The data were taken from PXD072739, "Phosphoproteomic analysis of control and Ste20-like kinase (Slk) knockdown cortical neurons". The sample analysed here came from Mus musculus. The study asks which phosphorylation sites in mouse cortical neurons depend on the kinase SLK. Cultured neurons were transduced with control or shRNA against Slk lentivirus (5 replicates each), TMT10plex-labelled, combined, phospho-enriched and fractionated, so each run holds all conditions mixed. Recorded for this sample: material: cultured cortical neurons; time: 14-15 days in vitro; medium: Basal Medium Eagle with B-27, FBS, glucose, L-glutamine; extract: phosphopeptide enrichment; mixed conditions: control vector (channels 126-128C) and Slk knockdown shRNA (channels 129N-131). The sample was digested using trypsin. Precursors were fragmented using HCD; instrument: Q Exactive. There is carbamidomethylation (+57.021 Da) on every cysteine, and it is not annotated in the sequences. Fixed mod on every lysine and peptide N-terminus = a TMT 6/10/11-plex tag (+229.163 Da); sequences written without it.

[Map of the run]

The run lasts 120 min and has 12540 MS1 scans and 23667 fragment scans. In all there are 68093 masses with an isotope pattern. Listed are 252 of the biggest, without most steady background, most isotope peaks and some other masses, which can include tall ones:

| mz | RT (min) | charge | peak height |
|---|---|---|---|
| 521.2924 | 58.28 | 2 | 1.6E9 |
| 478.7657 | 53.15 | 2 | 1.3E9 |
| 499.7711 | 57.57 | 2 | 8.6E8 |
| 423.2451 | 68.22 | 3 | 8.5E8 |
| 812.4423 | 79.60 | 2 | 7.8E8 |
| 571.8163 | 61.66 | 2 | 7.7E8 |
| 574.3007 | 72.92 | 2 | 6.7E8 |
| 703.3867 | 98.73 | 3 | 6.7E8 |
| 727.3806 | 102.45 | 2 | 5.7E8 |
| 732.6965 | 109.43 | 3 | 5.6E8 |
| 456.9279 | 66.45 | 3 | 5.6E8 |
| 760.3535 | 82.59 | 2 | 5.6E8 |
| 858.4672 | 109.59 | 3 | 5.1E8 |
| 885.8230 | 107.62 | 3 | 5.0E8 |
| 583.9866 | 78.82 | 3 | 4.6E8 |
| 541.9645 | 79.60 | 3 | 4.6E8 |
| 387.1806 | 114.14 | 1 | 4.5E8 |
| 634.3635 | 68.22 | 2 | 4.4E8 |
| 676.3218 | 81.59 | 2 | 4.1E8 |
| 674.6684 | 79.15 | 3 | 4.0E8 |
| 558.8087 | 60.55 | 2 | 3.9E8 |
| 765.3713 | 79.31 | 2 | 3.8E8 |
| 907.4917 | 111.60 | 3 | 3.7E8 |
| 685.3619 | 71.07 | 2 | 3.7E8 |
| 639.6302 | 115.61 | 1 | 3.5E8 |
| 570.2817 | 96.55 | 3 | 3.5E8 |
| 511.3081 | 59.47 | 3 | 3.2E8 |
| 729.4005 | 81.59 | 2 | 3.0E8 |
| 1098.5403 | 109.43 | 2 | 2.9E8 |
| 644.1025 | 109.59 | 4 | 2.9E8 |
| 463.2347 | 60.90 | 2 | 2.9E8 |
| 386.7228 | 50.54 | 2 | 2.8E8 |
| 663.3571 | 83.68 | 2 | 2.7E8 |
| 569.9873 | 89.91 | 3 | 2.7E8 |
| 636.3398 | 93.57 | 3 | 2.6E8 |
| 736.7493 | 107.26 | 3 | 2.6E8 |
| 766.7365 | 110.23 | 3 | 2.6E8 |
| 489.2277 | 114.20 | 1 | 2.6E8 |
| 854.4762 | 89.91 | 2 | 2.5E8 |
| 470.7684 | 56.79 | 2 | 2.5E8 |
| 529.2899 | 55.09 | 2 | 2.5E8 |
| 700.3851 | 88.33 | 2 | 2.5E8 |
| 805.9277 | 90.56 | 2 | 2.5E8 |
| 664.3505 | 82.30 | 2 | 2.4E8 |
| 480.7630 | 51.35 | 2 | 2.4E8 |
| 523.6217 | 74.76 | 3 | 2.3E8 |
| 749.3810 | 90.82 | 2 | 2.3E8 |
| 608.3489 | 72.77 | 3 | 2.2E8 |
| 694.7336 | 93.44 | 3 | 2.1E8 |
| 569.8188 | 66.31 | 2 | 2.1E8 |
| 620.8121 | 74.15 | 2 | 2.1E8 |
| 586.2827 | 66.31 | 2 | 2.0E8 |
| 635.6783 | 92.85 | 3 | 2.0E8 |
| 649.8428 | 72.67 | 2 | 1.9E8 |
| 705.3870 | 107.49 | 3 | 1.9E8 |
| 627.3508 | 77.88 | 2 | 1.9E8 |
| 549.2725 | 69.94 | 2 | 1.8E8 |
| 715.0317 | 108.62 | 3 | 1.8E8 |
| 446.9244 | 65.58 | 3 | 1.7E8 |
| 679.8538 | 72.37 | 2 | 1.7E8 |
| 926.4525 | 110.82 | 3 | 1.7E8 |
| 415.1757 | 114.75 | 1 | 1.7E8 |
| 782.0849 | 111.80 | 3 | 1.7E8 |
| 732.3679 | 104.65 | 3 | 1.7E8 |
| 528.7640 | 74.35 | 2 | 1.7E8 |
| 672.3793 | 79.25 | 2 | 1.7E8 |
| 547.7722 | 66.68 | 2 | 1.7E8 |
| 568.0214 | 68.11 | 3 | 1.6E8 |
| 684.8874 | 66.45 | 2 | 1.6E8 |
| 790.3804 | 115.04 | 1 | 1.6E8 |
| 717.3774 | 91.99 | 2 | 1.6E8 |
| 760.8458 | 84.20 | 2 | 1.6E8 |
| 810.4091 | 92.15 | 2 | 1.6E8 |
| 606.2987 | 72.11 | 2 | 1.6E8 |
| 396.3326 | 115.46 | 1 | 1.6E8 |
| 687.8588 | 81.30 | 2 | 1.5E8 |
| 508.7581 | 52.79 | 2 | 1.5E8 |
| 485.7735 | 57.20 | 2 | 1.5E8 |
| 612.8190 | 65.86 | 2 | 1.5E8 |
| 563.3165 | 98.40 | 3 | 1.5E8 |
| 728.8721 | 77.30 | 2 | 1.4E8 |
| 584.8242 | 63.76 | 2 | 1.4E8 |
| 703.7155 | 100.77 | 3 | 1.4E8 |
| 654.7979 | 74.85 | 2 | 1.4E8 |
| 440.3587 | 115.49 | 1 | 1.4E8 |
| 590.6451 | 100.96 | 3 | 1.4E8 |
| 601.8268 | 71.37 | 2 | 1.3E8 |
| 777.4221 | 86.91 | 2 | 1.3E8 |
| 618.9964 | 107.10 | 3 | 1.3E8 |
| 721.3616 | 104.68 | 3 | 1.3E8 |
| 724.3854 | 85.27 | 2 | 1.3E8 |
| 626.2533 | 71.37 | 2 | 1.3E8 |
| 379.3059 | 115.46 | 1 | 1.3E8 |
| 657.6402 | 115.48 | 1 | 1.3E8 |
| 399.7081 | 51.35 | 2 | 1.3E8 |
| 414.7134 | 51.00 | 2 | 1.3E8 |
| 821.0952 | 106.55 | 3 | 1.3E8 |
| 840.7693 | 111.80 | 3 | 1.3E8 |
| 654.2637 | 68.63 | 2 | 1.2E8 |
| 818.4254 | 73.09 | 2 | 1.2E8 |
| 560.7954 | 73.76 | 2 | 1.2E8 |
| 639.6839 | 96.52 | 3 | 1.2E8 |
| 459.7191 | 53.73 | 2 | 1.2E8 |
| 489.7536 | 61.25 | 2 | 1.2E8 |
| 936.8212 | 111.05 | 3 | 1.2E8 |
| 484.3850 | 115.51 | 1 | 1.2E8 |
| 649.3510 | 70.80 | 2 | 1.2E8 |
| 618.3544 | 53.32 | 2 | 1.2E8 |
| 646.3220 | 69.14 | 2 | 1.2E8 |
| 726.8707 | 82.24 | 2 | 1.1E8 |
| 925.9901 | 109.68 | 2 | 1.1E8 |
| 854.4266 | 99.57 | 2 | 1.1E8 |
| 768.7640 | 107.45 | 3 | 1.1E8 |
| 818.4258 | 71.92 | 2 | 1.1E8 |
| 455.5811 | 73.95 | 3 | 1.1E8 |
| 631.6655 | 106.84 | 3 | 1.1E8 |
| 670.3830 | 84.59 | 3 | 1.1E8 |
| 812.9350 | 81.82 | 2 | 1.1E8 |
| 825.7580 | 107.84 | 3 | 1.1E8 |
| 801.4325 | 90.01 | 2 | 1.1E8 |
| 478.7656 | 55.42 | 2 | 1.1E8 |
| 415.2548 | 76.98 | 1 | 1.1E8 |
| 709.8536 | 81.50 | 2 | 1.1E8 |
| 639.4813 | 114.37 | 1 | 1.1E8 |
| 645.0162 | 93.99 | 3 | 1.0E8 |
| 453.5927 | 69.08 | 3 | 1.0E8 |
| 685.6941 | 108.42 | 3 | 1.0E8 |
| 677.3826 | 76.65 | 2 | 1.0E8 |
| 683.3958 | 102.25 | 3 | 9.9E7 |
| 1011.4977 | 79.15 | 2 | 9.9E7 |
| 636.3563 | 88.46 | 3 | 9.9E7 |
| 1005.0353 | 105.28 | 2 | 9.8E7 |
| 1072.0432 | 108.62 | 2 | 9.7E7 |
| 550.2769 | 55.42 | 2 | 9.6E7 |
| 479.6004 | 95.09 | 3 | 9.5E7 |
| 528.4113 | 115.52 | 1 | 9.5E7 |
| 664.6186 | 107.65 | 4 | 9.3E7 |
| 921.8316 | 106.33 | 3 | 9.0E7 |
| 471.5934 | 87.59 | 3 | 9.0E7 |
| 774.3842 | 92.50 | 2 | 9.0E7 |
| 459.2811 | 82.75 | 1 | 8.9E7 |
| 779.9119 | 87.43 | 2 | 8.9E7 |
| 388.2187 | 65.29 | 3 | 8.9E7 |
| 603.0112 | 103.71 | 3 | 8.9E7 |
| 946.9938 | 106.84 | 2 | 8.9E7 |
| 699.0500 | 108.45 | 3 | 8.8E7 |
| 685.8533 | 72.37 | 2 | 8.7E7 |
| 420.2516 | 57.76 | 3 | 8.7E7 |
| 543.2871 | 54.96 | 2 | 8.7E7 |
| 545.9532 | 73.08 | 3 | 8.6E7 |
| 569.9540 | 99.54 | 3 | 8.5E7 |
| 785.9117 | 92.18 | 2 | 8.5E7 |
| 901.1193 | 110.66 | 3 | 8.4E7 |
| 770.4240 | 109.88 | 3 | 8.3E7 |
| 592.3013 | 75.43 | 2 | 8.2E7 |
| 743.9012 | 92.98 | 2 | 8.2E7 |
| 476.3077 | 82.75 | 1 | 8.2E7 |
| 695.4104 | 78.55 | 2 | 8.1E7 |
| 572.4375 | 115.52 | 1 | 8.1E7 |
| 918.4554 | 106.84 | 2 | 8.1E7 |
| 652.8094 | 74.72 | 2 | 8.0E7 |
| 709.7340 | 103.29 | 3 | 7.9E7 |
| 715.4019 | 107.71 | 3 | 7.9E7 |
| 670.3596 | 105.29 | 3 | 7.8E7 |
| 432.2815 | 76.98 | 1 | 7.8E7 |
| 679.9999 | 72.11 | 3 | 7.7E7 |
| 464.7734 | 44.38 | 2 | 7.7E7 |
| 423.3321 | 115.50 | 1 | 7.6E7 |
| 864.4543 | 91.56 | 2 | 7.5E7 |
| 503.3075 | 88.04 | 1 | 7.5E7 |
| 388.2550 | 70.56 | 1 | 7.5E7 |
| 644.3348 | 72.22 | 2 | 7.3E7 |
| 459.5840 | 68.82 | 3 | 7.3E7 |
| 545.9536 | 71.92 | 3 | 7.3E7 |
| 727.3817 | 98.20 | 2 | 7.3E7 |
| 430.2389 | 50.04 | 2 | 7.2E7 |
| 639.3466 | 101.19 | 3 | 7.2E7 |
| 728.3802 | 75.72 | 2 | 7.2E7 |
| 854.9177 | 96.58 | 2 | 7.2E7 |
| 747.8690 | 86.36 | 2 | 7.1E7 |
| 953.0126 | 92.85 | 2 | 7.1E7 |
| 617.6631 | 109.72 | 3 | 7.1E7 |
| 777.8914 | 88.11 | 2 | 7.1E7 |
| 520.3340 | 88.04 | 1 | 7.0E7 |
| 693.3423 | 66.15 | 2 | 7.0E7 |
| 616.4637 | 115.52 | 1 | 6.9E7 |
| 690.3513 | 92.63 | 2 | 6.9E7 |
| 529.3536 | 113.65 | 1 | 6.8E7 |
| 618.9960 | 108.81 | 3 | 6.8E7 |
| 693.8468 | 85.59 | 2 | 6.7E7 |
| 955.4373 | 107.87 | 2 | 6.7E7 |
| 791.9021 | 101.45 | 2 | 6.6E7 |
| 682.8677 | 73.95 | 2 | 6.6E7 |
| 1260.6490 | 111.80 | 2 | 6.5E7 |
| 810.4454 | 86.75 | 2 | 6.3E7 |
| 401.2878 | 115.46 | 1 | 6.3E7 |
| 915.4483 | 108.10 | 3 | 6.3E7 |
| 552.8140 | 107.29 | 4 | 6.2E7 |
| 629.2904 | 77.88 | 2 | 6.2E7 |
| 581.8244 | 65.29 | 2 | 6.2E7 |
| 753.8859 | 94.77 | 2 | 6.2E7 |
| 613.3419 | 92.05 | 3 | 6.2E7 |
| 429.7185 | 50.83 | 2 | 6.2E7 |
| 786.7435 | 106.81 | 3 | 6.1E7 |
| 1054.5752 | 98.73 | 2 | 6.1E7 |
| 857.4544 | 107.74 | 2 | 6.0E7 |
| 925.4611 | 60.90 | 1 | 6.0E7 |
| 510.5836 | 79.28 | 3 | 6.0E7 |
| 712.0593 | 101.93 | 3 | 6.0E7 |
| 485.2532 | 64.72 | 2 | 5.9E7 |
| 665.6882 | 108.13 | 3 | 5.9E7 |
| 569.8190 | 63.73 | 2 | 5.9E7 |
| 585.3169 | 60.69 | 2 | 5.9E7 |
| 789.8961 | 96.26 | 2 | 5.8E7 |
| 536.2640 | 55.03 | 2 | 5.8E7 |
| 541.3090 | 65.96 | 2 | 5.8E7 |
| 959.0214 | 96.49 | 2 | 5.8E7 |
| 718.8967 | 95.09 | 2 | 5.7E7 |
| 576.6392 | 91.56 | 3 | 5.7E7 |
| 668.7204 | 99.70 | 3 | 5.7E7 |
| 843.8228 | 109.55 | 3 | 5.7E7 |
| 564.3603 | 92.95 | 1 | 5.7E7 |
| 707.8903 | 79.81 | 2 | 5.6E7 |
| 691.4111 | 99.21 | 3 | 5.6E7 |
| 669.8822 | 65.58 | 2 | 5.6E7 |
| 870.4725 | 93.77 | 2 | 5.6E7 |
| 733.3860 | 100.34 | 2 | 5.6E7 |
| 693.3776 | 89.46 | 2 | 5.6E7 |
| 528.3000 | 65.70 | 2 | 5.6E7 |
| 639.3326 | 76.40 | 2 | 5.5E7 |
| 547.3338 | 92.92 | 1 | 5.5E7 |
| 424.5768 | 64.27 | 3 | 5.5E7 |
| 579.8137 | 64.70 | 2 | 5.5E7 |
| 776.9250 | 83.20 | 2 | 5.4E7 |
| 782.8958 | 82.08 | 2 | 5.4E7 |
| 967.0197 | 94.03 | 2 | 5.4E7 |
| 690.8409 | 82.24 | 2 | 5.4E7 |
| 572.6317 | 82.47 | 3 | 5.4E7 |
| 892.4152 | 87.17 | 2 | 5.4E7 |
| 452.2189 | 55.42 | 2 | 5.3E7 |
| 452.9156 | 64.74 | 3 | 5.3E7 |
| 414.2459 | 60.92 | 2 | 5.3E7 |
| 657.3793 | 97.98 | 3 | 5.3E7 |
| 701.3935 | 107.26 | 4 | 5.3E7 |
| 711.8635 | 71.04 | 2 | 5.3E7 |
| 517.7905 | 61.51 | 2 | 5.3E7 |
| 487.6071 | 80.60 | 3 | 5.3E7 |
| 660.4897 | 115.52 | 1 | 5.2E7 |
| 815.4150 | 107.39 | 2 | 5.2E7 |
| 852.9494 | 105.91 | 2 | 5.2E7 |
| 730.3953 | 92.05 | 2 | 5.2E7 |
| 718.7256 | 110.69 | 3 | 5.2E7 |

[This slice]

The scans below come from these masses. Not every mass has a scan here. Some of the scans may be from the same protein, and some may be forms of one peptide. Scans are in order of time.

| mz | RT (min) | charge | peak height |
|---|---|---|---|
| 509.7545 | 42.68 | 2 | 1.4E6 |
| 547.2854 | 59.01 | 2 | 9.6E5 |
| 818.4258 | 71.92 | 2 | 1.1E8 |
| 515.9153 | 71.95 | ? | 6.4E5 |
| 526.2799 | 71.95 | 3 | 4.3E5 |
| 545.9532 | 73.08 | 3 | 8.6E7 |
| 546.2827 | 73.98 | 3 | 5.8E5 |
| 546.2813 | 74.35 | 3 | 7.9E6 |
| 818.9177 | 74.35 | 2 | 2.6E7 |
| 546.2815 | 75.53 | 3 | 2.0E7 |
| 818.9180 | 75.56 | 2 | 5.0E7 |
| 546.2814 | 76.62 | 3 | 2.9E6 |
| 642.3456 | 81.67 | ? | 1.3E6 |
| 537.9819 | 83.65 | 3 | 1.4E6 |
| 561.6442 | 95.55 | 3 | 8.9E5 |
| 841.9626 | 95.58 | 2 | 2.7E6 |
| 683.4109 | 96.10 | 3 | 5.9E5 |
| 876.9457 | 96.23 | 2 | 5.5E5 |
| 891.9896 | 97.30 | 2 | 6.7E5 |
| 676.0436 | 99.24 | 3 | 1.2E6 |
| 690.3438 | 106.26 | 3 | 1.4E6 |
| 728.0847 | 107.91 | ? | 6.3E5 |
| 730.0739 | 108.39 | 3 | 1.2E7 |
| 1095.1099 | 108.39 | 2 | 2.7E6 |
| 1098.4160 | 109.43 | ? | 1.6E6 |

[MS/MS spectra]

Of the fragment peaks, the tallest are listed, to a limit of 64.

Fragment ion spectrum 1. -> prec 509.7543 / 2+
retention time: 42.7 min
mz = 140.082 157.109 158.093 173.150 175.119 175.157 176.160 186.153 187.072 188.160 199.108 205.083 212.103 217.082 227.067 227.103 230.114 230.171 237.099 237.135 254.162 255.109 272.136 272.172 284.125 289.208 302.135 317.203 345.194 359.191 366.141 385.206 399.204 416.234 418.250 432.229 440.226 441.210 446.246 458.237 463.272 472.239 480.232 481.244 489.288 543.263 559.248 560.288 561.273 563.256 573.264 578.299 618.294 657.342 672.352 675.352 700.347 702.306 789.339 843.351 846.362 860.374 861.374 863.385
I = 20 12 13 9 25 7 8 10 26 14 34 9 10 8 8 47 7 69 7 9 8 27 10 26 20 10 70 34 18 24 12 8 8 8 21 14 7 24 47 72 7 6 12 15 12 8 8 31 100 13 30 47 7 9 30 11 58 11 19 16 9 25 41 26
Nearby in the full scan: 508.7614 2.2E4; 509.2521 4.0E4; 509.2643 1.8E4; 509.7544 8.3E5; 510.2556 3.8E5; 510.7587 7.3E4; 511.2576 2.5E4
Rank 1: SN[Deamidated]EGEPR [0.70]
Fragment ions:
* 175.119 = y1
* 272.172 = y2
* 458.237 = y4
* 702.306 = y6
* 317.203 = b1
* 432.229 = b2
* 561.273 = b3
* 618.294 = b4
* 157.109 = y1-H2O
* 158.093 = y1-NH3
* 254.162 = y2-H2O
* 440.226 = y4-H2O
* 441.210 = y4-NH3
* 543.263 = b3-H2O
* 289.208 = a1
* 284.125 = internal GEP
* 230.171 = whole tag

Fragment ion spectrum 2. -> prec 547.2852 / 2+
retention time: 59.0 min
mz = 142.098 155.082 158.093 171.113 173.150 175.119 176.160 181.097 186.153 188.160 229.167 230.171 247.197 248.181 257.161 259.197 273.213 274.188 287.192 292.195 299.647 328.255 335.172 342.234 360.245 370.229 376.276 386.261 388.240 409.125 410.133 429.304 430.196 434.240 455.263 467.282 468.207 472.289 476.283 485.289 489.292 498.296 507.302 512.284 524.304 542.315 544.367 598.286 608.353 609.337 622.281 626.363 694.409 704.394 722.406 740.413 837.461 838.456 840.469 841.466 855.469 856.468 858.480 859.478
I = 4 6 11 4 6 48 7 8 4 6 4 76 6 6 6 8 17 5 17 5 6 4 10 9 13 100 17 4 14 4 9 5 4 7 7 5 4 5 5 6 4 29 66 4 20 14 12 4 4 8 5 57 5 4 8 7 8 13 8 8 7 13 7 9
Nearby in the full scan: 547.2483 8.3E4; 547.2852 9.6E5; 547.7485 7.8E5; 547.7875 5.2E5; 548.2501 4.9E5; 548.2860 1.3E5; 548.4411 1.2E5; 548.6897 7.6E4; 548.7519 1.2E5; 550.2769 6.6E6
Rank 1: GT[Phospho]PGPTVR [0.99]
Protein: Calpain-5 (Capn5, O08688)
Fragment ions:
* 175.119 = y1
* 274.188 = y2
* 472.289 = y4
* 626.363 = y6
* 287.192 = b1
* 468.207 = b2
* 622.281 = b4
* 158.093 = y1-NH3
* 257.161 = y2-NH3
* 455.263 = y4-NH3
* 512.284 = y5-NH3
* 608.353 = y6-H2O
* 609.337 = y6-NH3
* 370.229 = b2-H3PO4
* 467.282 = b3-H3PO4
* 524.304 = b4-H3PO4
* 722.406 = b6-H3PO4
* 259.197 = a1
* 498.296 = precursor-H3PO4^2
* 155.082 = internal PG
* 230.171 = whole tag

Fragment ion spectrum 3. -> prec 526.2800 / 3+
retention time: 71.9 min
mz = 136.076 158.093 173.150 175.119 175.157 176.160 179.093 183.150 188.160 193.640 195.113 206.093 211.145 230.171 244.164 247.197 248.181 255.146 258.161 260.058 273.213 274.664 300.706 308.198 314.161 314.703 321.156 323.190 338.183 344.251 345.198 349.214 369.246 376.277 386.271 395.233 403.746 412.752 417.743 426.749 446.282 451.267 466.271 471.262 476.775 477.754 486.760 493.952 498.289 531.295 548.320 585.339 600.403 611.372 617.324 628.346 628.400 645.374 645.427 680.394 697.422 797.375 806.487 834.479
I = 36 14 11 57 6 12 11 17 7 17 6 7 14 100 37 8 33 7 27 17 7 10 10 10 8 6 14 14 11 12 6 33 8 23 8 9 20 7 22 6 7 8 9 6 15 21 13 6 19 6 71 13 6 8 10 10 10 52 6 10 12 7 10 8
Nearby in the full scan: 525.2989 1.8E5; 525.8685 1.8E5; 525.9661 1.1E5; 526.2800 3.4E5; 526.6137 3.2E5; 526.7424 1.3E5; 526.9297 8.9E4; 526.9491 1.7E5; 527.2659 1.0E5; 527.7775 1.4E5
Rank 1: RELS[Phospho]HPPLYR [0.99]
Protein: Son of sevenless homolog 2 (Sos2, Q02384)
Fragment ions:
* 175.119 = y1
* 338.183 = y2
* 451.267 = y3
* 548.320 = y4
* 274.664 = y4^2
* 645.374 = y5
* 323.190 = y5^2
* 386.271 = b1
* 193.640 = b1^2
* 258.161 = b2^2
* 628.400 = b3
* 314.703 = b3^2
* 158.093 = y1-NH3
* 321.156 = y2-NH3
* 531.295 = y4-NH3
* 628.346 = y5-NH3
* 498.289 = b2-NH3
* 611.372 = b3-NH3
* 697.422 = b4-H3PO4
* 349.214 = b4-H3PO4^2
* 834.479 = b5-H3PO4
* 417.743 = b5-H3PO4^2
* 466.271 = b6-H3PO4^2
* 600.403 = a3
* 183.150 = internal PL-CO
* 195.113 = internal PP
* 211.145 = internal PL
* 308.198 = internal PPL
* 471.262 = internal PPLY
* 136.076 = immonium Y
* 230.171 = whole tag

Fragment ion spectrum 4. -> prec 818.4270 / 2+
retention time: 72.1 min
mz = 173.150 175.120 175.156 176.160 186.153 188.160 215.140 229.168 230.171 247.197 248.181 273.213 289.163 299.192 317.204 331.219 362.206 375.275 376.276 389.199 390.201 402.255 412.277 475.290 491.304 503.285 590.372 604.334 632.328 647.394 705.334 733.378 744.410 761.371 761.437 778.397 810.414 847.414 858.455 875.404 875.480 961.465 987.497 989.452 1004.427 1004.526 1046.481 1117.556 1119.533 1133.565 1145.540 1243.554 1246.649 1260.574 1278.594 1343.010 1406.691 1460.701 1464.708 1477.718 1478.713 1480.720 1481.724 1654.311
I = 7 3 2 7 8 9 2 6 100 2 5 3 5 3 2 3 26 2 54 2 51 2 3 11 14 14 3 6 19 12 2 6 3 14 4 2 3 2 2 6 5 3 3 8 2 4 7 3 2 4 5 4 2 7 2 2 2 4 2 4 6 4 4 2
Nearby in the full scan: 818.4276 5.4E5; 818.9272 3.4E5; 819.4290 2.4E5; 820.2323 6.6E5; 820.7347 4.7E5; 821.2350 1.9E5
Rank 1: CIEENNGVDK [0.85] / CLEENNGVDK [0.15]
Protein: Excitatory amino acid transporter 1 (Slc1a3, P56564) (or a close relative)
Fragment ions under the best match:
* 376.276 = y1
* 491.304 = y2
* 590.372 = y3
* 647.394 = y4
* 761.437 = y5
* 875.480 = y6
* 1004.526 = y7
* 1133.565 = y8
* 1246.649 = y9
* 390.201 = b1
* 503.285 = b2
* 632.328 = b3
* 761.371 = b4
* 989.452 = b6
* 1046.481 = b7
* 1145.540 = b8
* 1260.574 = b9
* 744.410 = y5-NH3
* 858.455 = y6-NH3
* 987.497 = y7-NH3
* 1243.554 = b9-NH3
* 362.206 = a1
* 475.290 = a2
* 604.334 = a3
* 733.378 = a4
* 961.465 = a6
* 1117.556 = a8
* 230.171 = whole tag

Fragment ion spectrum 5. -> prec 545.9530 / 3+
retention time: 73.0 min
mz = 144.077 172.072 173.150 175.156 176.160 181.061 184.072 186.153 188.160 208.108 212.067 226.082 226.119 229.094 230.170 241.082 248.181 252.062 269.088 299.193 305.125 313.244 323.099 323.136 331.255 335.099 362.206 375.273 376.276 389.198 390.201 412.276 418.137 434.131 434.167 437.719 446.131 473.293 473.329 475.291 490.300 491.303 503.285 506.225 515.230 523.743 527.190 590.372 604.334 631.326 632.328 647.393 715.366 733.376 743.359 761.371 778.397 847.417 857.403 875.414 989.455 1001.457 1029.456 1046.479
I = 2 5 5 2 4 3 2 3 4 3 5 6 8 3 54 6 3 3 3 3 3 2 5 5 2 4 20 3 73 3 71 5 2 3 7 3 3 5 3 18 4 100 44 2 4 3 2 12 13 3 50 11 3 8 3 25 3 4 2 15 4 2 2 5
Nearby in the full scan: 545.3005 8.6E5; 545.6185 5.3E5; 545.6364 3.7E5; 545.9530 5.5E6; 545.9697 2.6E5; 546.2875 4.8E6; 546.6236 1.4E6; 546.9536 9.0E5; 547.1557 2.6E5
Same neutral mass as scan 4, in a different charge state. The peaks in common include that scan's b3, b4, b6, b7, y1, y2, y3 and y4.
Rank 1: CIEENNGVDK [0.85] / CLEENNGVDK [0.15]
Protein: Excitatory amino acid transporter 1 (Slc1a3, P56564) (or a close relative)
Fragment ions under the best match:
* 376.276 = y1
* 491.303 = y2
* 590.372 = y3
* 647.393 = y4
* 390.201 = b1
* 503.285 = b2
* 632.328 = b3
* 761.371 = b4
* 875.414 = b5
* 989.455 = b6
* 1046.479 = b7
* 473.293 = y2-H2O
* 743.359 = b4-H2O
* 857.403 = b5-H2O
* 1029.456 = b7-NH3
* 362.206 = a1
* 475.291 = a2
* 604.334 = a3
* 733.376 = a4
* 847.417 = a5
* 144.077 = internal NG-CO
* 172.072 = internal NG
* 229.094 = internal NN
* 230.170 = whole tag

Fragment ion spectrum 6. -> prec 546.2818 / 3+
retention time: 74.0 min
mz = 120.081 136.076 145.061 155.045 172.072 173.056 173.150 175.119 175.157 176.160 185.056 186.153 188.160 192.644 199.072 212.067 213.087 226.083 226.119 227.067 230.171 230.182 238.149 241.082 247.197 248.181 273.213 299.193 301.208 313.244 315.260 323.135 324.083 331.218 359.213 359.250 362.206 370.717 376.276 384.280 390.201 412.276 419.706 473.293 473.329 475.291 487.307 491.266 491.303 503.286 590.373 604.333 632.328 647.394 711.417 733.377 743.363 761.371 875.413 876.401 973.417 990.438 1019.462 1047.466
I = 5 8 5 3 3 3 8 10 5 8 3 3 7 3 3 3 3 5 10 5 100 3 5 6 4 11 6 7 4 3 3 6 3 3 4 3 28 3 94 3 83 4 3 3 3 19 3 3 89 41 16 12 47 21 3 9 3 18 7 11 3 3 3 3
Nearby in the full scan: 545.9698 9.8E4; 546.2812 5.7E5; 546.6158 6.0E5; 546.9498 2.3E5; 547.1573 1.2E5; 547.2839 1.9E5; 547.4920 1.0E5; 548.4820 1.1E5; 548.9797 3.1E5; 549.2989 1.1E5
Rank 1: CLEENN[Deamidated]GVDK [0.90] / CLEEN[Deamidated]NGVDK [0.10]
Protein: Excitatory amino acid transporter 1 (Slc1a3, P56564) (or a close relative)
Fragment ions under the best match:
* 376.276 = y1
* 491.303 = y2
* 590.373 = y3
* 647.394 = y4
* 390.201 = b1
* 503.286 = b2
* 632.328 = b3
* 761.371 = b4
* 875.413 = b5
* 990.438 = b6
* 1047.466 = b7
* 359.250 = y1-NH3
* 473.293 = y2-H2O
* 743.363 = b4-H2O
* 973.417 = b6-NH3
* 362.206 = a1
* 475.291 = a2
* 604.333 = a3
* 733.377 = a4
* 1019.462 = a7
* 145.061 = internal N[Deamidated]G-CO
* 173.056 = internal N[Deamidated]G
* 230.171 = whole tag

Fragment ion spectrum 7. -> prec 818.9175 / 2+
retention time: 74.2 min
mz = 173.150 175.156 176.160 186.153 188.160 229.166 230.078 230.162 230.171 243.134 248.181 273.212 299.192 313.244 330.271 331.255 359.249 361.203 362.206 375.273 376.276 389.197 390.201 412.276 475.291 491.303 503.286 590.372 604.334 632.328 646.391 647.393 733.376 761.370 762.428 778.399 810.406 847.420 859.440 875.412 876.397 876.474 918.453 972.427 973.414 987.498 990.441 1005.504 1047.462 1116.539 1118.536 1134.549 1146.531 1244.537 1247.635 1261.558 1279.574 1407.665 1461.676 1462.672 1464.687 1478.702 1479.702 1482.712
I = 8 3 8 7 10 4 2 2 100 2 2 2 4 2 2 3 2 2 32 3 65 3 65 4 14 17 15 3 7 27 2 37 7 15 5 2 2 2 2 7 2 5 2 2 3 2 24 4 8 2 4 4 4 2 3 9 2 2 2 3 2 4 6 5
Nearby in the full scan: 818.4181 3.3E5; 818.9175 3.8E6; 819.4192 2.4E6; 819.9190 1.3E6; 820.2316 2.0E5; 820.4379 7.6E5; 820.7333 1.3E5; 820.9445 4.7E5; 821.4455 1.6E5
Same neutral mass as scan 6, at another charge and at about the same time. Shared peaks include scan 6's b4, b5, b6, b7, y1, y2, y3 and y4.
Rank 1: CLEENN[Deamidated]GVDK [0.90] / CIEENN[Deamidated]GVDK [0.05]
Protein: Excitatory amino acid transporter 1 (Slc1a3, P56564) (or a close relative)
Fragment ions under the best match:
* 376.276 = y1
* 491.303 = y2
* 590.372 = y3
* 647.393 = y4
* 762.428 = y5
* 1005.504 = y7
* 1134.549 = y8
* 1247.635 = y9
* 390.201 = b1
* 503.286 = b2
* 632.328 = b3
* 761.370 = b4
* 875.412 = b5
* 990.441 = b6
* 1047.462 = b7
* 1146.531 = b8
* 1261.558 = b9
* 359.249 = y1-NH3
* 859.440 = y6-NH3
* 987.498 = y7-H2O
* 1116.539 = y8-H2O
* 972.427 = b6-H2O
* 973.414 = b6-NH3
* 1244.537 = b9-NH3
* 362.206 = a1
* 475.291 = a2
* 604.334 = a3
* 733.376 = a4
* 847.420 = a5
* 1118.536 = a8
* 810.406 = precursor-NH3^2
* 230.078 = internal NN[Deamidated]
* 243.134 = internal LE
* 230.171 = whole tag

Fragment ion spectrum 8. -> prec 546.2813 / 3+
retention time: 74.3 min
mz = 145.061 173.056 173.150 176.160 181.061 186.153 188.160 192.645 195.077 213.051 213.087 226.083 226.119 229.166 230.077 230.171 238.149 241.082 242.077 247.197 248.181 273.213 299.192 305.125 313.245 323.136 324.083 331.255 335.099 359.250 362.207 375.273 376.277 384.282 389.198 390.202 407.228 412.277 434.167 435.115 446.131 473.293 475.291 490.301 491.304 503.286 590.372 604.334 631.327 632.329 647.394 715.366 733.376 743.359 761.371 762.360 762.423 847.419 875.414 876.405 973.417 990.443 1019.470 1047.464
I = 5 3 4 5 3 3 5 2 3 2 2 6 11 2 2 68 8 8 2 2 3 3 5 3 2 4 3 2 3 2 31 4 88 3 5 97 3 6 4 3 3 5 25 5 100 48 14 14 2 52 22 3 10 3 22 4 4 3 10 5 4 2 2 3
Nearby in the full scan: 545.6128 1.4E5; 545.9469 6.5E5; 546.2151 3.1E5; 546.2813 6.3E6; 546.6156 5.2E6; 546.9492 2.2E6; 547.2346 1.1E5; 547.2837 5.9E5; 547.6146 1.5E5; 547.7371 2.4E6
Same precursor as scan 6 and at about the same time. Recurring here: that scan's b4, b5, b6, b7, y1, y2, y3 and y4.
Rank 1: CLEENN[Deamidated]GVDK [0.90] / CIEENN[Deamidated]GVDK [0.05]
Protein: Excitatory amino acid transporter 1 (Slc1a3, P56564) (or a close relative)
Fragment ions under the best match:
* 376.277 = y1
* 491.304 = y2
* 590.372 = y3
* 647.394 = y4
* 762.423 = y5
* 390.202 = b1
* 503.286 = b2
* 632.329 = b3
* 761.371 = b4
* 875.414 = b5
* 990.443 = b6
* 1047.464 = b7
* 359.250 = y1-NH3
* 473.293 = y2-H2O
* 743.359 = b4-H2O
* 973.417 = b6-NH3
* 362.207 = a1
* 475.291 = a2
* 604.334 = a3
* 733.376 = a4
* 847.419 = a5
* 1019.470 = a7
* 145.061 = internal N[Deamidated]G-CO
* 173.056 = internal N[Deamidated]G
* 230.077 = internal NN[Deamidated]
* 230.171 = whole tag

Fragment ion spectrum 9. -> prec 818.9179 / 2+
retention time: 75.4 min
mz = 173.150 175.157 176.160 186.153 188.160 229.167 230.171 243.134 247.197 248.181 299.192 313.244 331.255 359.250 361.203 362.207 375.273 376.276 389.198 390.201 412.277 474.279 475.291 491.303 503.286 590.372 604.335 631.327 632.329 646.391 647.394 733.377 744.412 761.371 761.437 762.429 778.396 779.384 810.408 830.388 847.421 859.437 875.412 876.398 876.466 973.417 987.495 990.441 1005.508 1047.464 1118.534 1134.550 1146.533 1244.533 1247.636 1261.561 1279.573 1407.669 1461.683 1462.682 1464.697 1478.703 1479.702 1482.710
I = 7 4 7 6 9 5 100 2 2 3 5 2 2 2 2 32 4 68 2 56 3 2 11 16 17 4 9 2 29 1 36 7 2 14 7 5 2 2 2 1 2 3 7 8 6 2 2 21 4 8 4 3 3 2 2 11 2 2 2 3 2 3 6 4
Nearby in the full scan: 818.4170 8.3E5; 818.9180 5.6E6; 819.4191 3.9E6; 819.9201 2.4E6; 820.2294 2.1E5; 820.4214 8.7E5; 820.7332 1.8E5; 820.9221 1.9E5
The same precursor as scan 7. Shared peaks include scan 7's b9, y1, y2, y3, y4, y7, y8 and y9.
Rank 1: CLEENN[Deamidated]GVDK [0.95]
Protein: Excitatory amino acid transporter 1 (Slc1a3, P56564) (or a close relative)
Fragment ions:
* 376.276 = y1
* 491.303 = y2
* 590.372 = y3
* 647.394 = y4
* 876.466 = y6
* 1005.508 = y7
* 1134.550 = y8
* 1247.636 = y9
* 390.201 = b1
* 503.286 = b2
* 632.329 = b3
* 761.371 = b4
* 875.412 = b5
* 990.441 = b6
* 1047.464 = b7
* 1146.533 = b8
* 1261.561 = b9
* 359.250 = y1-NH3
* 474.279 = y2-NH3
* 744.412 = y5-H2O
* 859.437 = y6-NH3
* 987.495 = y7-H2O
* 973.417 = b6-NH3
* 1244.533 = b9-NH3
* 362.207 = a1
* 475.291 = a2
* 604.335 = a3
* 733.377 = a4
* 847.421 = a5
* 1118.534 = a8
* 810.408 = precursor-NH3^2
* 243.134 = internal LE
* 230.171 = whole tag

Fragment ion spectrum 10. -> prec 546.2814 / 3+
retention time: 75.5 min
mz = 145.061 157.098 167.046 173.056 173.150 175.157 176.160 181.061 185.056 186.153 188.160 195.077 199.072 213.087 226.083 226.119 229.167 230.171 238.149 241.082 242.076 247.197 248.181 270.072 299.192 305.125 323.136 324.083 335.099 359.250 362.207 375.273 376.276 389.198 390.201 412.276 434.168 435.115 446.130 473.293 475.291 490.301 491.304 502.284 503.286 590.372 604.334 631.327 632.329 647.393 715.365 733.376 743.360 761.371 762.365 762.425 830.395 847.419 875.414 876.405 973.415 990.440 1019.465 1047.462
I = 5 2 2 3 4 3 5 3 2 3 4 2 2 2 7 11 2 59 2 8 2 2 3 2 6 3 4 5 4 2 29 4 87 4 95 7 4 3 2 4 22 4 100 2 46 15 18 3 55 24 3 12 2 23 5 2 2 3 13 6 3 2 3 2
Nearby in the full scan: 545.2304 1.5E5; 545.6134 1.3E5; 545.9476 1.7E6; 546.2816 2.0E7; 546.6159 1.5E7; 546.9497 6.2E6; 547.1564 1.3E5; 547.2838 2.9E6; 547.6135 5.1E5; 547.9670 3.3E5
The same precursor as scan 8. Recurring here: that scan's b5, b6, b7, y1, y2, y3, y4 and y5.
Rank 1: CLEENN[Deamidated]GVDK [0.90] / CIEENN[Deamidated]GVDK [0.05]
Protein: Excitatory amino acid transporter 1 (Slc1a3, P56564) (or a close relative)
Fragment ions under the best match:
* 376.276 = y1
* 491.304 = y2
* 590.372 = y3
* 647.393 = y4
* 762.425 = y5
* 390.201 = b1
* 503.286 = b2
* 632.329 = b3
* 761.371 = b4
* 875.414 = b5
* 990.440 = b6
* 1047.462 = b7
* 359.250 = y1-NH3
* 473.293 = y2-H2O
* 743.360 = b4-H2O
* 973.415 = b6-NH3
* 362.207 = a1
* 475.291 = a2
* 604.334 = a3
* 733.376 = a4
* 847.419 = a5
* 1019.465 = a7
* 145.061 = internal N[Deamidated]G-CO
* 157.098 = internal GV
* 173.056 = internal N[Deamidated]G
* 230.171 = whole tag

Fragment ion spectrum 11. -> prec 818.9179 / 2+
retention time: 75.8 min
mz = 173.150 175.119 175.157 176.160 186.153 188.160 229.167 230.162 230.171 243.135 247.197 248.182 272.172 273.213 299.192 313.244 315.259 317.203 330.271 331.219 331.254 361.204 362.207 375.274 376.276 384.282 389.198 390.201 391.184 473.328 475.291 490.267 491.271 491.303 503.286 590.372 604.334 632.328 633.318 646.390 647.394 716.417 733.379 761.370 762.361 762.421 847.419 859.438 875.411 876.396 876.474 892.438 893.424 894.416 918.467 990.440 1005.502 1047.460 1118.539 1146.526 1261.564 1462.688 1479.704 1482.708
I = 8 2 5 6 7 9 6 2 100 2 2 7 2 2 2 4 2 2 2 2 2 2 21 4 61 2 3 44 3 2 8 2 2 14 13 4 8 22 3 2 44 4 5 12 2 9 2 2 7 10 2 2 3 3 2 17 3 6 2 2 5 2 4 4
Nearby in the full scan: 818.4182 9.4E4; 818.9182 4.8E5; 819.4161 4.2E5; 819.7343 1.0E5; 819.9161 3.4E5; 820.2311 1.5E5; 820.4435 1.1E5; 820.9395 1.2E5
Same precursor as scan 9 and at about the same time. Shared peaks include scan 9's b7, b8, b9, y1, y2, y3, y4 and y7.
Rank 1: CLEENN[Deamidated]GVDK [0.90] / CIEENN[Deamidated]GVDK [0.05]
Protein: Excitatory amino acid transporter 1 (Slc1a3, P56564) (or a close relative)
Fragment ions under the best match:
* 376.276 = y1
* 491.303 = y2
* 590.372 = y3
* 647.394 = y4
* 762.421 = y5
* 1005.502 = y7
* 390.201 = b1
* 503.286 = b2
* 632.328 = b3
* 761.370 = b4
* 875.411 = b5
* 990.440 = b6
* 1047.460 = b7
* 1146.526 = b8
* 1261.564 = b9
* 859.438 = y6-NH3
* 362.207 = a1
* 475.291 = a2
* 604.334 = a3
* 733.379 = a4
* 847.419 = a5
* 1118.539 = a8
* 243.135 = internal LE
* 230.171 = whole tag

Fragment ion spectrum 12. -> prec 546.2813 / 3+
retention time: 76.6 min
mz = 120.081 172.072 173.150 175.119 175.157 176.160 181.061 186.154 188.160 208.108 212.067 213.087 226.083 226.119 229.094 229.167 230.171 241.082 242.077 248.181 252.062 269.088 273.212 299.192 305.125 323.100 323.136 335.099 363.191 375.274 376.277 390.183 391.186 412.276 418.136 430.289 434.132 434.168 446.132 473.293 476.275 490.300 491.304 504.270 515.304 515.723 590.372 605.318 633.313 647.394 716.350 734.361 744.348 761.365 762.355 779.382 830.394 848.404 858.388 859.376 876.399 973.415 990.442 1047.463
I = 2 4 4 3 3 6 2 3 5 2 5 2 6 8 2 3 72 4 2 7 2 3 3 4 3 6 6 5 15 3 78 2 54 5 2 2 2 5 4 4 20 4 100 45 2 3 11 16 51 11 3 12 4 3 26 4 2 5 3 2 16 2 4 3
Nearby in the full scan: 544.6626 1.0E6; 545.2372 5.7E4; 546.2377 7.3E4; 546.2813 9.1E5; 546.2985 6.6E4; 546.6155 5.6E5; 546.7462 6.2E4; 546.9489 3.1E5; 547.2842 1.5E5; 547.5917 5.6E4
Rank 1: no peptide assigned

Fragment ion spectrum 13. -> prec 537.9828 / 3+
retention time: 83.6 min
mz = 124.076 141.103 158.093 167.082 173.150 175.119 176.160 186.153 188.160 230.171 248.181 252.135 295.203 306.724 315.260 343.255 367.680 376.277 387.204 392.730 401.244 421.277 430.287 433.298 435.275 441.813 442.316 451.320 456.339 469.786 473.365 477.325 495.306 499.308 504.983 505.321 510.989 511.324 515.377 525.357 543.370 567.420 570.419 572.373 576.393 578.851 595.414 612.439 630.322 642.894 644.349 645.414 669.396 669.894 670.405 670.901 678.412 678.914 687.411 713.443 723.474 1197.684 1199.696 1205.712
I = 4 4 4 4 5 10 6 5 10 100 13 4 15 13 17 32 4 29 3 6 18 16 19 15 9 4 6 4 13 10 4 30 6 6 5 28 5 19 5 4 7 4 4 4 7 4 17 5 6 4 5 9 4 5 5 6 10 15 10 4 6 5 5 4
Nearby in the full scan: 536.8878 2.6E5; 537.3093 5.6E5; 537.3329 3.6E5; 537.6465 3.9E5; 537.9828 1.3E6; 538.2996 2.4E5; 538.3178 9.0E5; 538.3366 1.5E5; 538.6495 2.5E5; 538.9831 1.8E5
Rank 1: LLRQES[Phospho]VTK [0.99]
Protein: Cullin-5 (Cul5, Q9D5V5)
Fragment ions:
* 376.277 = y1
* 477.325 = y2
* 576.393 = y3
* 343.255 = b1
* 456.339 = b2
* 612.439 = b3
* 306.724 = b3^2
* 435.275 = b5^2
* 645.414 = y4-H3PO4
* 595.414 = b3-NH3
* 723.474 = b4-NH3
* 469.786 = b6-H3PO4^2
* 315.260 = a1
* 505.321 = precursor-H3PO4^3
* 230.171 = whole tag

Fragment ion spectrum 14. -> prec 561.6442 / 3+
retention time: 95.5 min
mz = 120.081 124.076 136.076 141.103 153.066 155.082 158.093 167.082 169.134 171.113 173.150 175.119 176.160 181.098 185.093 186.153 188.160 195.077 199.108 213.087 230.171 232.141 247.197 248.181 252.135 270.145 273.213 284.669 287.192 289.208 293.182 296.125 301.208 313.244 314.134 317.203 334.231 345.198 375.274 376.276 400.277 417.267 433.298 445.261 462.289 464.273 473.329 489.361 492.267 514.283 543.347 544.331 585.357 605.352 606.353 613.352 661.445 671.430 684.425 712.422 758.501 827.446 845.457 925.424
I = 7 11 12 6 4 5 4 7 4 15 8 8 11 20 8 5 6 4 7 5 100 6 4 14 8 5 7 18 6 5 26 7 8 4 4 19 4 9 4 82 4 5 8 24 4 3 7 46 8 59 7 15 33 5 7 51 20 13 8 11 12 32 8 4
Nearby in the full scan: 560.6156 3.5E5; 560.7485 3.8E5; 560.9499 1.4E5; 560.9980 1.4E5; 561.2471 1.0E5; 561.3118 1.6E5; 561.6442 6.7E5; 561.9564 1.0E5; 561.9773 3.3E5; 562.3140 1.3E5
Rank 1: SQS[Phospho]VVDPTALK [0.99]
Protein: Clavesin-2 (Clvs2, Q8BG92)
Fragment ions:
* 376.276 = y1
* 489.361 = y2
* 661.445 = y4
* 758.501 = y5
* 317.203 = b1
* 445.261 = b2
* 925.424 = b6
* 514.283 = b3-H3PO4
* 613.352 = b4-H3PO4
* 712.422 = b5-H3PO4
* 827.446 = b6-H3PO4
* 289.208 = a1
* 417.267 = a2
* 171.113 = internal PT-CO
* 181.098 = internal PT-H2O
* 185.093 = internal DP-CO
* 199.108 = internal PT
* 213.087 = internal DP
* 252.135 = internal PTA-H2O
* 270.145 = internal PTA
* 296.125 = internal DPT-H2O
* 314.134 = internal DPT
* 230.171 = whole tag

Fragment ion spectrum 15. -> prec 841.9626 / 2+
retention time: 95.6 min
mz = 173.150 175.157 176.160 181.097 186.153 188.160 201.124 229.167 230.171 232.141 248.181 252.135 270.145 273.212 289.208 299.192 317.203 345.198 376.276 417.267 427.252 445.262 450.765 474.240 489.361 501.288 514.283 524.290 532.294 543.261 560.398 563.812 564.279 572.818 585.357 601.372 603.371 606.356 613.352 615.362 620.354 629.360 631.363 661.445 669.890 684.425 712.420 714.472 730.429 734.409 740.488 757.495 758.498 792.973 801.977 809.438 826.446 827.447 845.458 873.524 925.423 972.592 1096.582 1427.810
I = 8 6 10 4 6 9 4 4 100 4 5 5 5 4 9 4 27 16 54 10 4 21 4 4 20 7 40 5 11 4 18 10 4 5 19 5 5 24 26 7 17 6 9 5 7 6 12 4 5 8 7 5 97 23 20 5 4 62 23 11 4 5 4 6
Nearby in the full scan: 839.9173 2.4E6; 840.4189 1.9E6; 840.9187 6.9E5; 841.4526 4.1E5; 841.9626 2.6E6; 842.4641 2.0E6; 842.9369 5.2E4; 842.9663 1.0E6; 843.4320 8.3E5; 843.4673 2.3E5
Same neutral mass as scan 14, at another charge and at about the same time. Recurring here: that scan's b1, b2, b6, y1, y2, y4 and y5.
Rank 1: SQS[Phospho]VVDPTALK [0.99]
Protein: Clavesin-2 (Clvs2, Q8BG92)
Fragment ions:
* 376.276 = y1
* 489.361 = y2
* 560.398 = y3
* 661.445 = y4
* 758.498 = y5
* 873.524 = y6
* 972.592 = y7
* 317.203 = b1
* 445.262 = b2
* 925.423 = b6
* 740.488 = y5-H2O
* 427.252 = b2-H2O
* 514.283 = b3-H3PO4
* 613.352 = b4-H3PO4
* 712.420 = b5-H3PO4
* 827.447 = b6-H3PO4
* 1096.582 = b9-H3PO4
* 289.208 = a1
* 417.267 = a2
* 792.973 = precursor-H3PO4^2
* 252.135 = internal PTA-H2O
* 270.145 = internal PTA
* 230.171 = whole tag

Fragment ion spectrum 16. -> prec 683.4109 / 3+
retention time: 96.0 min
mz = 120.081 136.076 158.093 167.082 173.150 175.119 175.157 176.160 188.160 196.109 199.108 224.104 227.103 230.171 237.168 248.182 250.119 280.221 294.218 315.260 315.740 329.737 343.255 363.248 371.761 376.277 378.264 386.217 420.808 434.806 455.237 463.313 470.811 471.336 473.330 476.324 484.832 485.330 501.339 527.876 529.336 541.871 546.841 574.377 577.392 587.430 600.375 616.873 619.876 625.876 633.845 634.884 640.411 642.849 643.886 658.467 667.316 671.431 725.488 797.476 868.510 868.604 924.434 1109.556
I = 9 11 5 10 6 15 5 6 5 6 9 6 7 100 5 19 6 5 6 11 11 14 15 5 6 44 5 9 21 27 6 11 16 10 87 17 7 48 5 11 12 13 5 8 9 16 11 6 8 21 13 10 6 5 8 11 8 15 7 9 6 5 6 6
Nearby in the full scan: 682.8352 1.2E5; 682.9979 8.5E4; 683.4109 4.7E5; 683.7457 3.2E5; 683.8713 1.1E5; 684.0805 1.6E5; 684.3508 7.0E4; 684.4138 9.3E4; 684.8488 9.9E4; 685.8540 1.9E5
Rank 1: KAPLTLAGS[Phospho]PTPK [0.99]
Protein: Protein Wiz (Wiz, O88286)
Fragment ions:
* 376.277 = y1
* 473.330 = y2
* 237.168 = y2^2
* 574.377 = y3
* 671.431 = y4
* 587.430 = b1
* 294.218 = b1^2
* 658.467 = b2
* 329.737 = b2^2
* 378.264 = b3^2
* 868.604 = b4
* 434.806 = b4^2
* 485.330 = b5^2
* 541.871 = b6^2
* 577.392 = b7^2
* 797.476 = y6-H3PO4
* 868.510 = y7-H3PO4
* 476.324 = b5-H2O^2
* 640.411 = b9-H3PO4^2
* 199.108 = internal PT
* 230.171 = whole tag

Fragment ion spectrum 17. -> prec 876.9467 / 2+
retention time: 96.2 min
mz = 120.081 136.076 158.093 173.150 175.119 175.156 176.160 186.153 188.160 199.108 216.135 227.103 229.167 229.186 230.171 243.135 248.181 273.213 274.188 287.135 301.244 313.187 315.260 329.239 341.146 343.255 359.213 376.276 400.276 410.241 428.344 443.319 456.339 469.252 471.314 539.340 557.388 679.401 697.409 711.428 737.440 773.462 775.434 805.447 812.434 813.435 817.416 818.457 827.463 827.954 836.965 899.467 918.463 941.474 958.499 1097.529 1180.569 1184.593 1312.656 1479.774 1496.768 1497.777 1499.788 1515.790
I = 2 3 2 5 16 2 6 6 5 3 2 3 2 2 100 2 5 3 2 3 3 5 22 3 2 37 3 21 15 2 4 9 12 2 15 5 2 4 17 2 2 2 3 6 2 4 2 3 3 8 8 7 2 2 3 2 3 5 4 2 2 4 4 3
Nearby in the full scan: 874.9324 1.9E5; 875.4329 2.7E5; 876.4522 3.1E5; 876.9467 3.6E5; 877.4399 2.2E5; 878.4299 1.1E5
Rank 1: LGAPENS[Phospho]GISTLER [0.90]
Protein: FERM, ARHGEF and pleckstrin domain-containing protein 1 (Farp1, F8VPU2)
Fragment ions:
* 175.119 = y1
* 775.434 = y7
* 343.255 = b1
* 400.276 = b2
* 471.314 = b3
* 697.409 = b5
* 158.093 = y1-NH3
* 287.135 = y2-NH3
* 958.499 = y9-H3PO4
* 1184.593 = y11-H3PO4
* 1312.656 = y13-H3PO4
* 679.401 = b5-H2O
* 315.260 = a1
* 443.319 = a3
* 827.954 = precursor-H3PO4^2
* 341.146 = internal PEN
* 230.171 = whole tag

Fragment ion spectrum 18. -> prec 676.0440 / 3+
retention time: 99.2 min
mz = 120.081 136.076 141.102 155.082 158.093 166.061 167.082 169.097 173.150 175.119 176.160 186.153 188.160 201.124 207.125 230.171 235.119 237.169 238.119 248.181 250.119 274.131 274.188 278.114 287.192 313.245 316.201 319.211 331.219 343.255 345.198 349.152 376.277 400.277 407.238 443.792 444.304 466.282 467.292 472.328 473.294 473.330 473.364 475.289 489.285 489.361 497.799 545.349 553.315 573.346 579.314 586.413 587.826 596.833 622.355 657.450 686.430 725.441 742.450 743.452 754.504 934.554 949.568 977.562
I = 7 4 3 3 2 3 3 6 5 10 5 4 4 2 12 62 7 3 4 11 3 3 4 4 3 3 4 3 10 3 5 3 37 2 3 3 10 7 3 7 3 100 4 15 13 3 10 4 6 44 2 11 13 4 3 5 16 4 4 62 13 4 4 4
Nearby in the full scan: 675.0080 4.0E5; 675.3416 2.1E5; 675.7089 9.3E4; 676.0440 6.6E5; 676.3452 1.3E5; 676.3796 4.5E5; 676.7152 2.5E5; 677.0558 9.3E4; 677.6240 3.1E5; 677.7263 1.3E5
Rank 1: TLELGPHQS[Phospho]PALPK [0.99]
Protein: FERM, ARHGEF and pleckstrin domain-containing protein 1 (Farp1, F8VPU2)
Fragment ions:
* 376.277 = y1
* 473.330 = y2
* 237.169 = y2^2
* 586.413 = y3
* 657.450 = y4
* 754.504 = y5
* 331.219 = b1
* 444.304 = b2
* 573.346 = b3
* 686.430 = b4
* 743.452 = b5
* 977.562 = b7
* 489.285 = b7^2
* 553.315 = b8^2
* 725.441 = b5-H2O
* 587.826 = b9-H3PO4^2
* 545.349 = a3
* 949.568 = a7
* 141.102 = internal PA-CO
* 155.082 = internal GP
* 169.097 = internal PA
* 207.125 = internal PH-CO
* 235.119 = internal PH
* 230.171 = whole tag

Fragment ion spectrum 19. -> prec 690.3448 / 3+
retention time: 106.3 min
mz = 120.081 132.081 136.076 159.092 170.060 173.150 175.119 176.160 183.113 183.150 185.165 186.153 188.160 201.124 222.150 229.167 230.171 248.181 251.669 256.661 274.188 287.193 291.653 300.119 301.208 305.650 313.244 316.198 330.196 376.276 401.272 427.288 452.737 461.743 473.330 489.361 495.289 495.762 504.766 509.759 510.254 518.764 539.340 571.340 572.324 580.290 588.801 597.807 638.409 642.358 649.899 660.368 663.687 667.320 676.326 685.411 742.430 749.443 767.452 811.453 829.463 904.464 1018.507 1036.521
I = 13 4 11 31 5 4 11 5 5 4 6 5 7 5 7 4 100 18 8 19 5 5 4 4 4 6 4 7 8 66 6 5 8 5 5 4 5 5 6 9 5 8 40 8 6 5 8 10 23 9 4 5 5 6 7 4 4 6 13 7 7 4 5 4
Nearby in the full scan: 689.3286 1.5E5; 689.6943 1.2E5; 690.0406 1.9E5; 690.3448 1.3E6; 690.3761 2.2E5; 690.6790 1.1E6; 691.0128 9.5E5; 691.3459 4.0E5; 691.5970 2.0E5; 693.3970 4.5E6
Rank 1: GRS[Phospho]FMNNWEVYK [0.95]
Protein: ATP-dependent 6-phosphofructokinase, muscle type (Pfkm, P47857)
Fragment ions:
* 376.276 = y1
* 539.340 = y2
* 638.409 = y3
* 767.452 = y4
* 287.193 = b1
* 222.150 = b2^2
* 305.650 = b3^2
* 749.443 = y4-H2O
* 256.661 = b3-H3PO4^2
* 330.196 = b4-H3PO4^2
* 904.464 = b6-H3PO4
* 452.737 = b6-H3PO4^2
* 1018.507 = b7-H3PO4
* 509.759 = b7-H3PO4^2
* 667.320 = b9-H3PO4^2
* 120.081 = immonium F
* 136.076 = immonium Y
* 159.092 = immonium W
* 230.171 = whole tag

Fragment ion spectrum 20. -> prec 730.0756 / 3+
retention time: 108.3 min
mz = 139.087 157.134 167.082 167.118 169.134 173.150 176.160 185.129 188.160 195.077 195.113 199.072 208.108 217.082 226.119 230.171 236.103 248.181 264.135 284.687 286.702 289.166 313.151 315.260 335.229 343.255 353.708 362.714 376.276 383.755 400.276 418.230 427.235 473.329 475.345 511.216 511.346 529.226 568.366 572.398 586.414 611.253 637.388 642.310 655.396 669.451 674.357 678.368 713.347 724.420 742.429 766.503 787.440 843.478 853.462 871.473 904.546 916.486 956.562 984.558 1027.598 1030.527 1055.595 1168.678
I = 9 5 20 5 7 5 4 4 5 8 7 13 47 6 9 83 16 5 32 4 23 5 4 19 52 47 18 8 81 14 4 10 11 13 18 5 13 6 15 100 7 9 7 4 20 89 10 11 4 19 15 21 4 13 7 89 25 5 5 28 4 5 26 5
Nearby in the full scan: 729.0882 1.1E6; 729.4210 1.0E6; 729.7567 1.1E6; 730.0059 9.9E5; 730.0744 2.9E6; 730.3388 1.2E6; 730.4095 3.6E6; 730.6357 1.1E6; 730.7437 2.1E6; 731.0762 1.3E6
Rank 1: LPAGSSELALSS[Phospho]PPPVK [0.80] / LPAGSSELALS[Phospho]SPPPVK [0.20]
Protein: Regulator of G-protein signaling 12 (Rgs12, Q8CGE9)
Fragment ions under the best match:
* 376.276 = y1
* 475.345 = y2
* 572.398 = y3
* 286.702 = y3^2
* 669.451 = y4
* 335.229 = y4^2
* 766.503 = y5
* 383.755 = y5^2
* 343.255 = b1
* 511.346 = b3
* 568.366 = b4
* 655.396 = b5
* 742.429 = b6
* 871.473 = b7
* 984.558 = b8
* 1055.595 = b9
* 1168.678 = b10
* 637.388 = b5-H2O
* 724.420 = b6-H2O
* 853.462 = b7-H2O
* 315.260 = a1
* 843.478 = a7
* 956.562 = a8
* 1027.598 = a9
* 157.134 = internal LA-CO
* 167.118 = internal PP-CO
* 185.129 = internal LA
* 195.113 = internal PP
* 199.072 = internal SE-H2O
* 217.082 = internal SE
* 226.119 = internal PAG
* 313.151 = internal PAGS
* 529.226 = internal PAGSSE
* 230.171 = whole tag

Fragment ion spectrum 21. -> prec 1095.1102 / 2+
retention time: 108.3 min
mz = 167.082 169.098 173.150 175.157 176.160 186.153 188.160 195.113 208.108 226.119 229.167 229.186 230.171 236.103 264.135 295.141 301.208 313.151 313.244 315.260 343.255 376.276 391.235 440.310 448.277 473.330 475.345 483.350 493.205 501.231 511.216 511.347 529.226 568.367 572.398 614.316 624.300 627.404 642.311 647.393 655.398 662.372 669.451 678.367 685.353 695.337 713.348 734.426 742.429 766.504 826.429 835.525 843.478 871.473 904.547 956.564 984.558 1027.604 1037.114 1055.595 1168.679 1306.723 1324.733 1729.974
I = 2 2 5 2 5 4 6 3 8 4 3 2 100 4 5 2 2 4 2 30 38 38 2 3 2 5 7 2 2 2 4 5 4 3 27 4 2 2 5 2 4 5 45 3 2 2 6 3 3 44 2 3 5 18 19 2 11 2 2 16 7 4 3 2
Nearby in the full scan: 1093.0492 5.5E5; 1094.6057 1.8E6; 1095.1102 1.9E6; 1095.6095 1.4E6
Rank 1: LPAGSSELALSS[Phospho]PPPVK isolated at M+1 [0.85] / LPAGSSELALS[Phospho]SPPPVK isolated at M+1 [0.10]
Protein: Regulator of G-protein signaling 12 (Rgs12, Q8CGE9)
Fragment ions under the best match:
* 376.276 = y1
* 475.345 = y2
* 572.398 = y3
* 669.451 = y4
* 766.504 = y5
* 343.255 = b1
* 440.310 = b2
* 511.347 = b3
* 568.367 = b4
* 655.398 = b5
* 742.429 = b6
* 871.473 = b7
* 984.558 = b8
* 1055.595 = b9
* 1168.679 = b10
* 835.525 = y6-H3PO4
* 1324.733 = b12-H3PO4
* 315.260 = a1
* 483.350 = a3
* 627.404 = a5
* 843.478 = a7
* 956.564 = a8
* 1027.604 = a9
* 169.098 = internal PA
* 195.113 = internal PP
* 226.119 = internal PAG
* 313.151 = internal PAGS
* 391.235 = internal PPPV
* 529.226 = internal PAGSSE
* 230.171 = whole tag

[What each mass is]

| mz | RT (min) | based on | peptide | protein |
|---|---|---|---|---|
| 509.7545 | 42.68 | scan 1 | SN[Deamidated]EGEPR (uncertain) | - |
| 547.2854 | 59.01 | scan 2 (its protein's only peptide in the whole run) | GT[Phospho]PGPTVR | Capn5 (rests on one peptide) |
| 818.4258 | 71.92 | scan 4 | CIEENNGVDK | Slc1a3 (or a close relative) |
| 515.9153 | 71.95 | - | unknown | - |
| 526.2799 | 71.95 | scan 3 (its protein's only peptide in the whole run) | RELS[Phospho]HPPLYR | Sos2 (rests on one peptide) |
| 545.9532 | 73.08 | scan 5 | CIEENNGVDK | Slc1a3 (or a close relative) |
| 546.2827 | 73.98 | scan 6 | CLEENN[Deamidated]GVDK (site uncertain) | Slc1a3 (or a close relative) |
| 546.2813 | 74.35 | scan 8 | CLEENN[Deamidated]GVDK | Slc1a3 (or a close relative) |
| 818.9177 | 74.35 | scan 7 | CLEENN[Deamidated]GVDK | Slc1a3 (or a close relative) |
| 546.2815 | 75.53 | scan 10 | CLEENN[Deamidated]GVDK | Slc1a3 (or a close relative) |
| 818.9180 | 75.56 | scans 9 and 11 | CLEENN[Deamidated]GVDK | Slc1a3 (or a close relative) |
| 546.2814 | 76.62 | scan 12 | unknown | - |
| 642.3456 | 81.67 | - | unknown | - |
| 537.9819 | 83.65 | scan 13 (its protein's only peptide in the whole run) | LLRQES[Phospho]VTK | Cul5 (rests on one peptide) |
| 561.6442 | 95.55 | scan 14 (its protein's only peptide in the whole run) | SQS[Phospho]VVDPTALK | Clvs2 (rests on one peptide) |
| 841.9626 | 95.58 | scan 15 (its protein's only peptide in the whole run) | SQS[Phospho]VVDPTALK | Clvs2 (rests on one peptide) |
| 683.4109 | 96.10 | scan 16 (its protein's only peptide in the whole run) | KAPLTLAGS[Phospho]PTPK | Wiz (rests on one peptide) |
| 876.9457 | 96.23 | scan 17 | LGAPENS[Phospho]GISTLER | Farp1 |
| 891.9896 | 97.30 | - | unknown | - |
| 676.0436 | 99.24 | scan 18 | TLELGPHQS[Phospho]PALPK | Farp1 |
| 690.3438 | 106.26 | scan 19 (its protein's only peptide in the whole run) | GRS[Phospho]FMNNWEVYK | Pfkm (rests on one peptide) |
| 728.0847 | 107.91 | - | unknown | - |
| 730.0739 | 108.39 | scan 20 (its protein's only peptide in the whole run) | LPAGSSELALSS[Phospho]PPPVK (site uncertain) | Rgs12 (rests on one peptide) |
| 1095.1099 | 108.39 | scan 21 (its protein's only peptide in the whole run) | LPAGSSELALSS[Phospho]PPPVK isolated at M+1 (site uncertain) | Rgs12 (rests on one peptide) |
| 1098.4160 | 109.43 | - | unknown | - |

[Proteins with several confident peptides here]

- Scans 4, 5, 6, 7, 8, 9, 10 and 11: 2 peptides of Excitatory amino acid transporter 1 (Slc1a3, P56564). These scans cover residues 375-384 of its 543 residues. Each could also come from a close relative.
- Scans 17 and 18: 2 peptides of FERM, ARHGEF and pleckstrin domain-containing protein 1 (Farp1, F8VPU2). These scans cover residues 14-27 and 419-432 of its 1048 residues.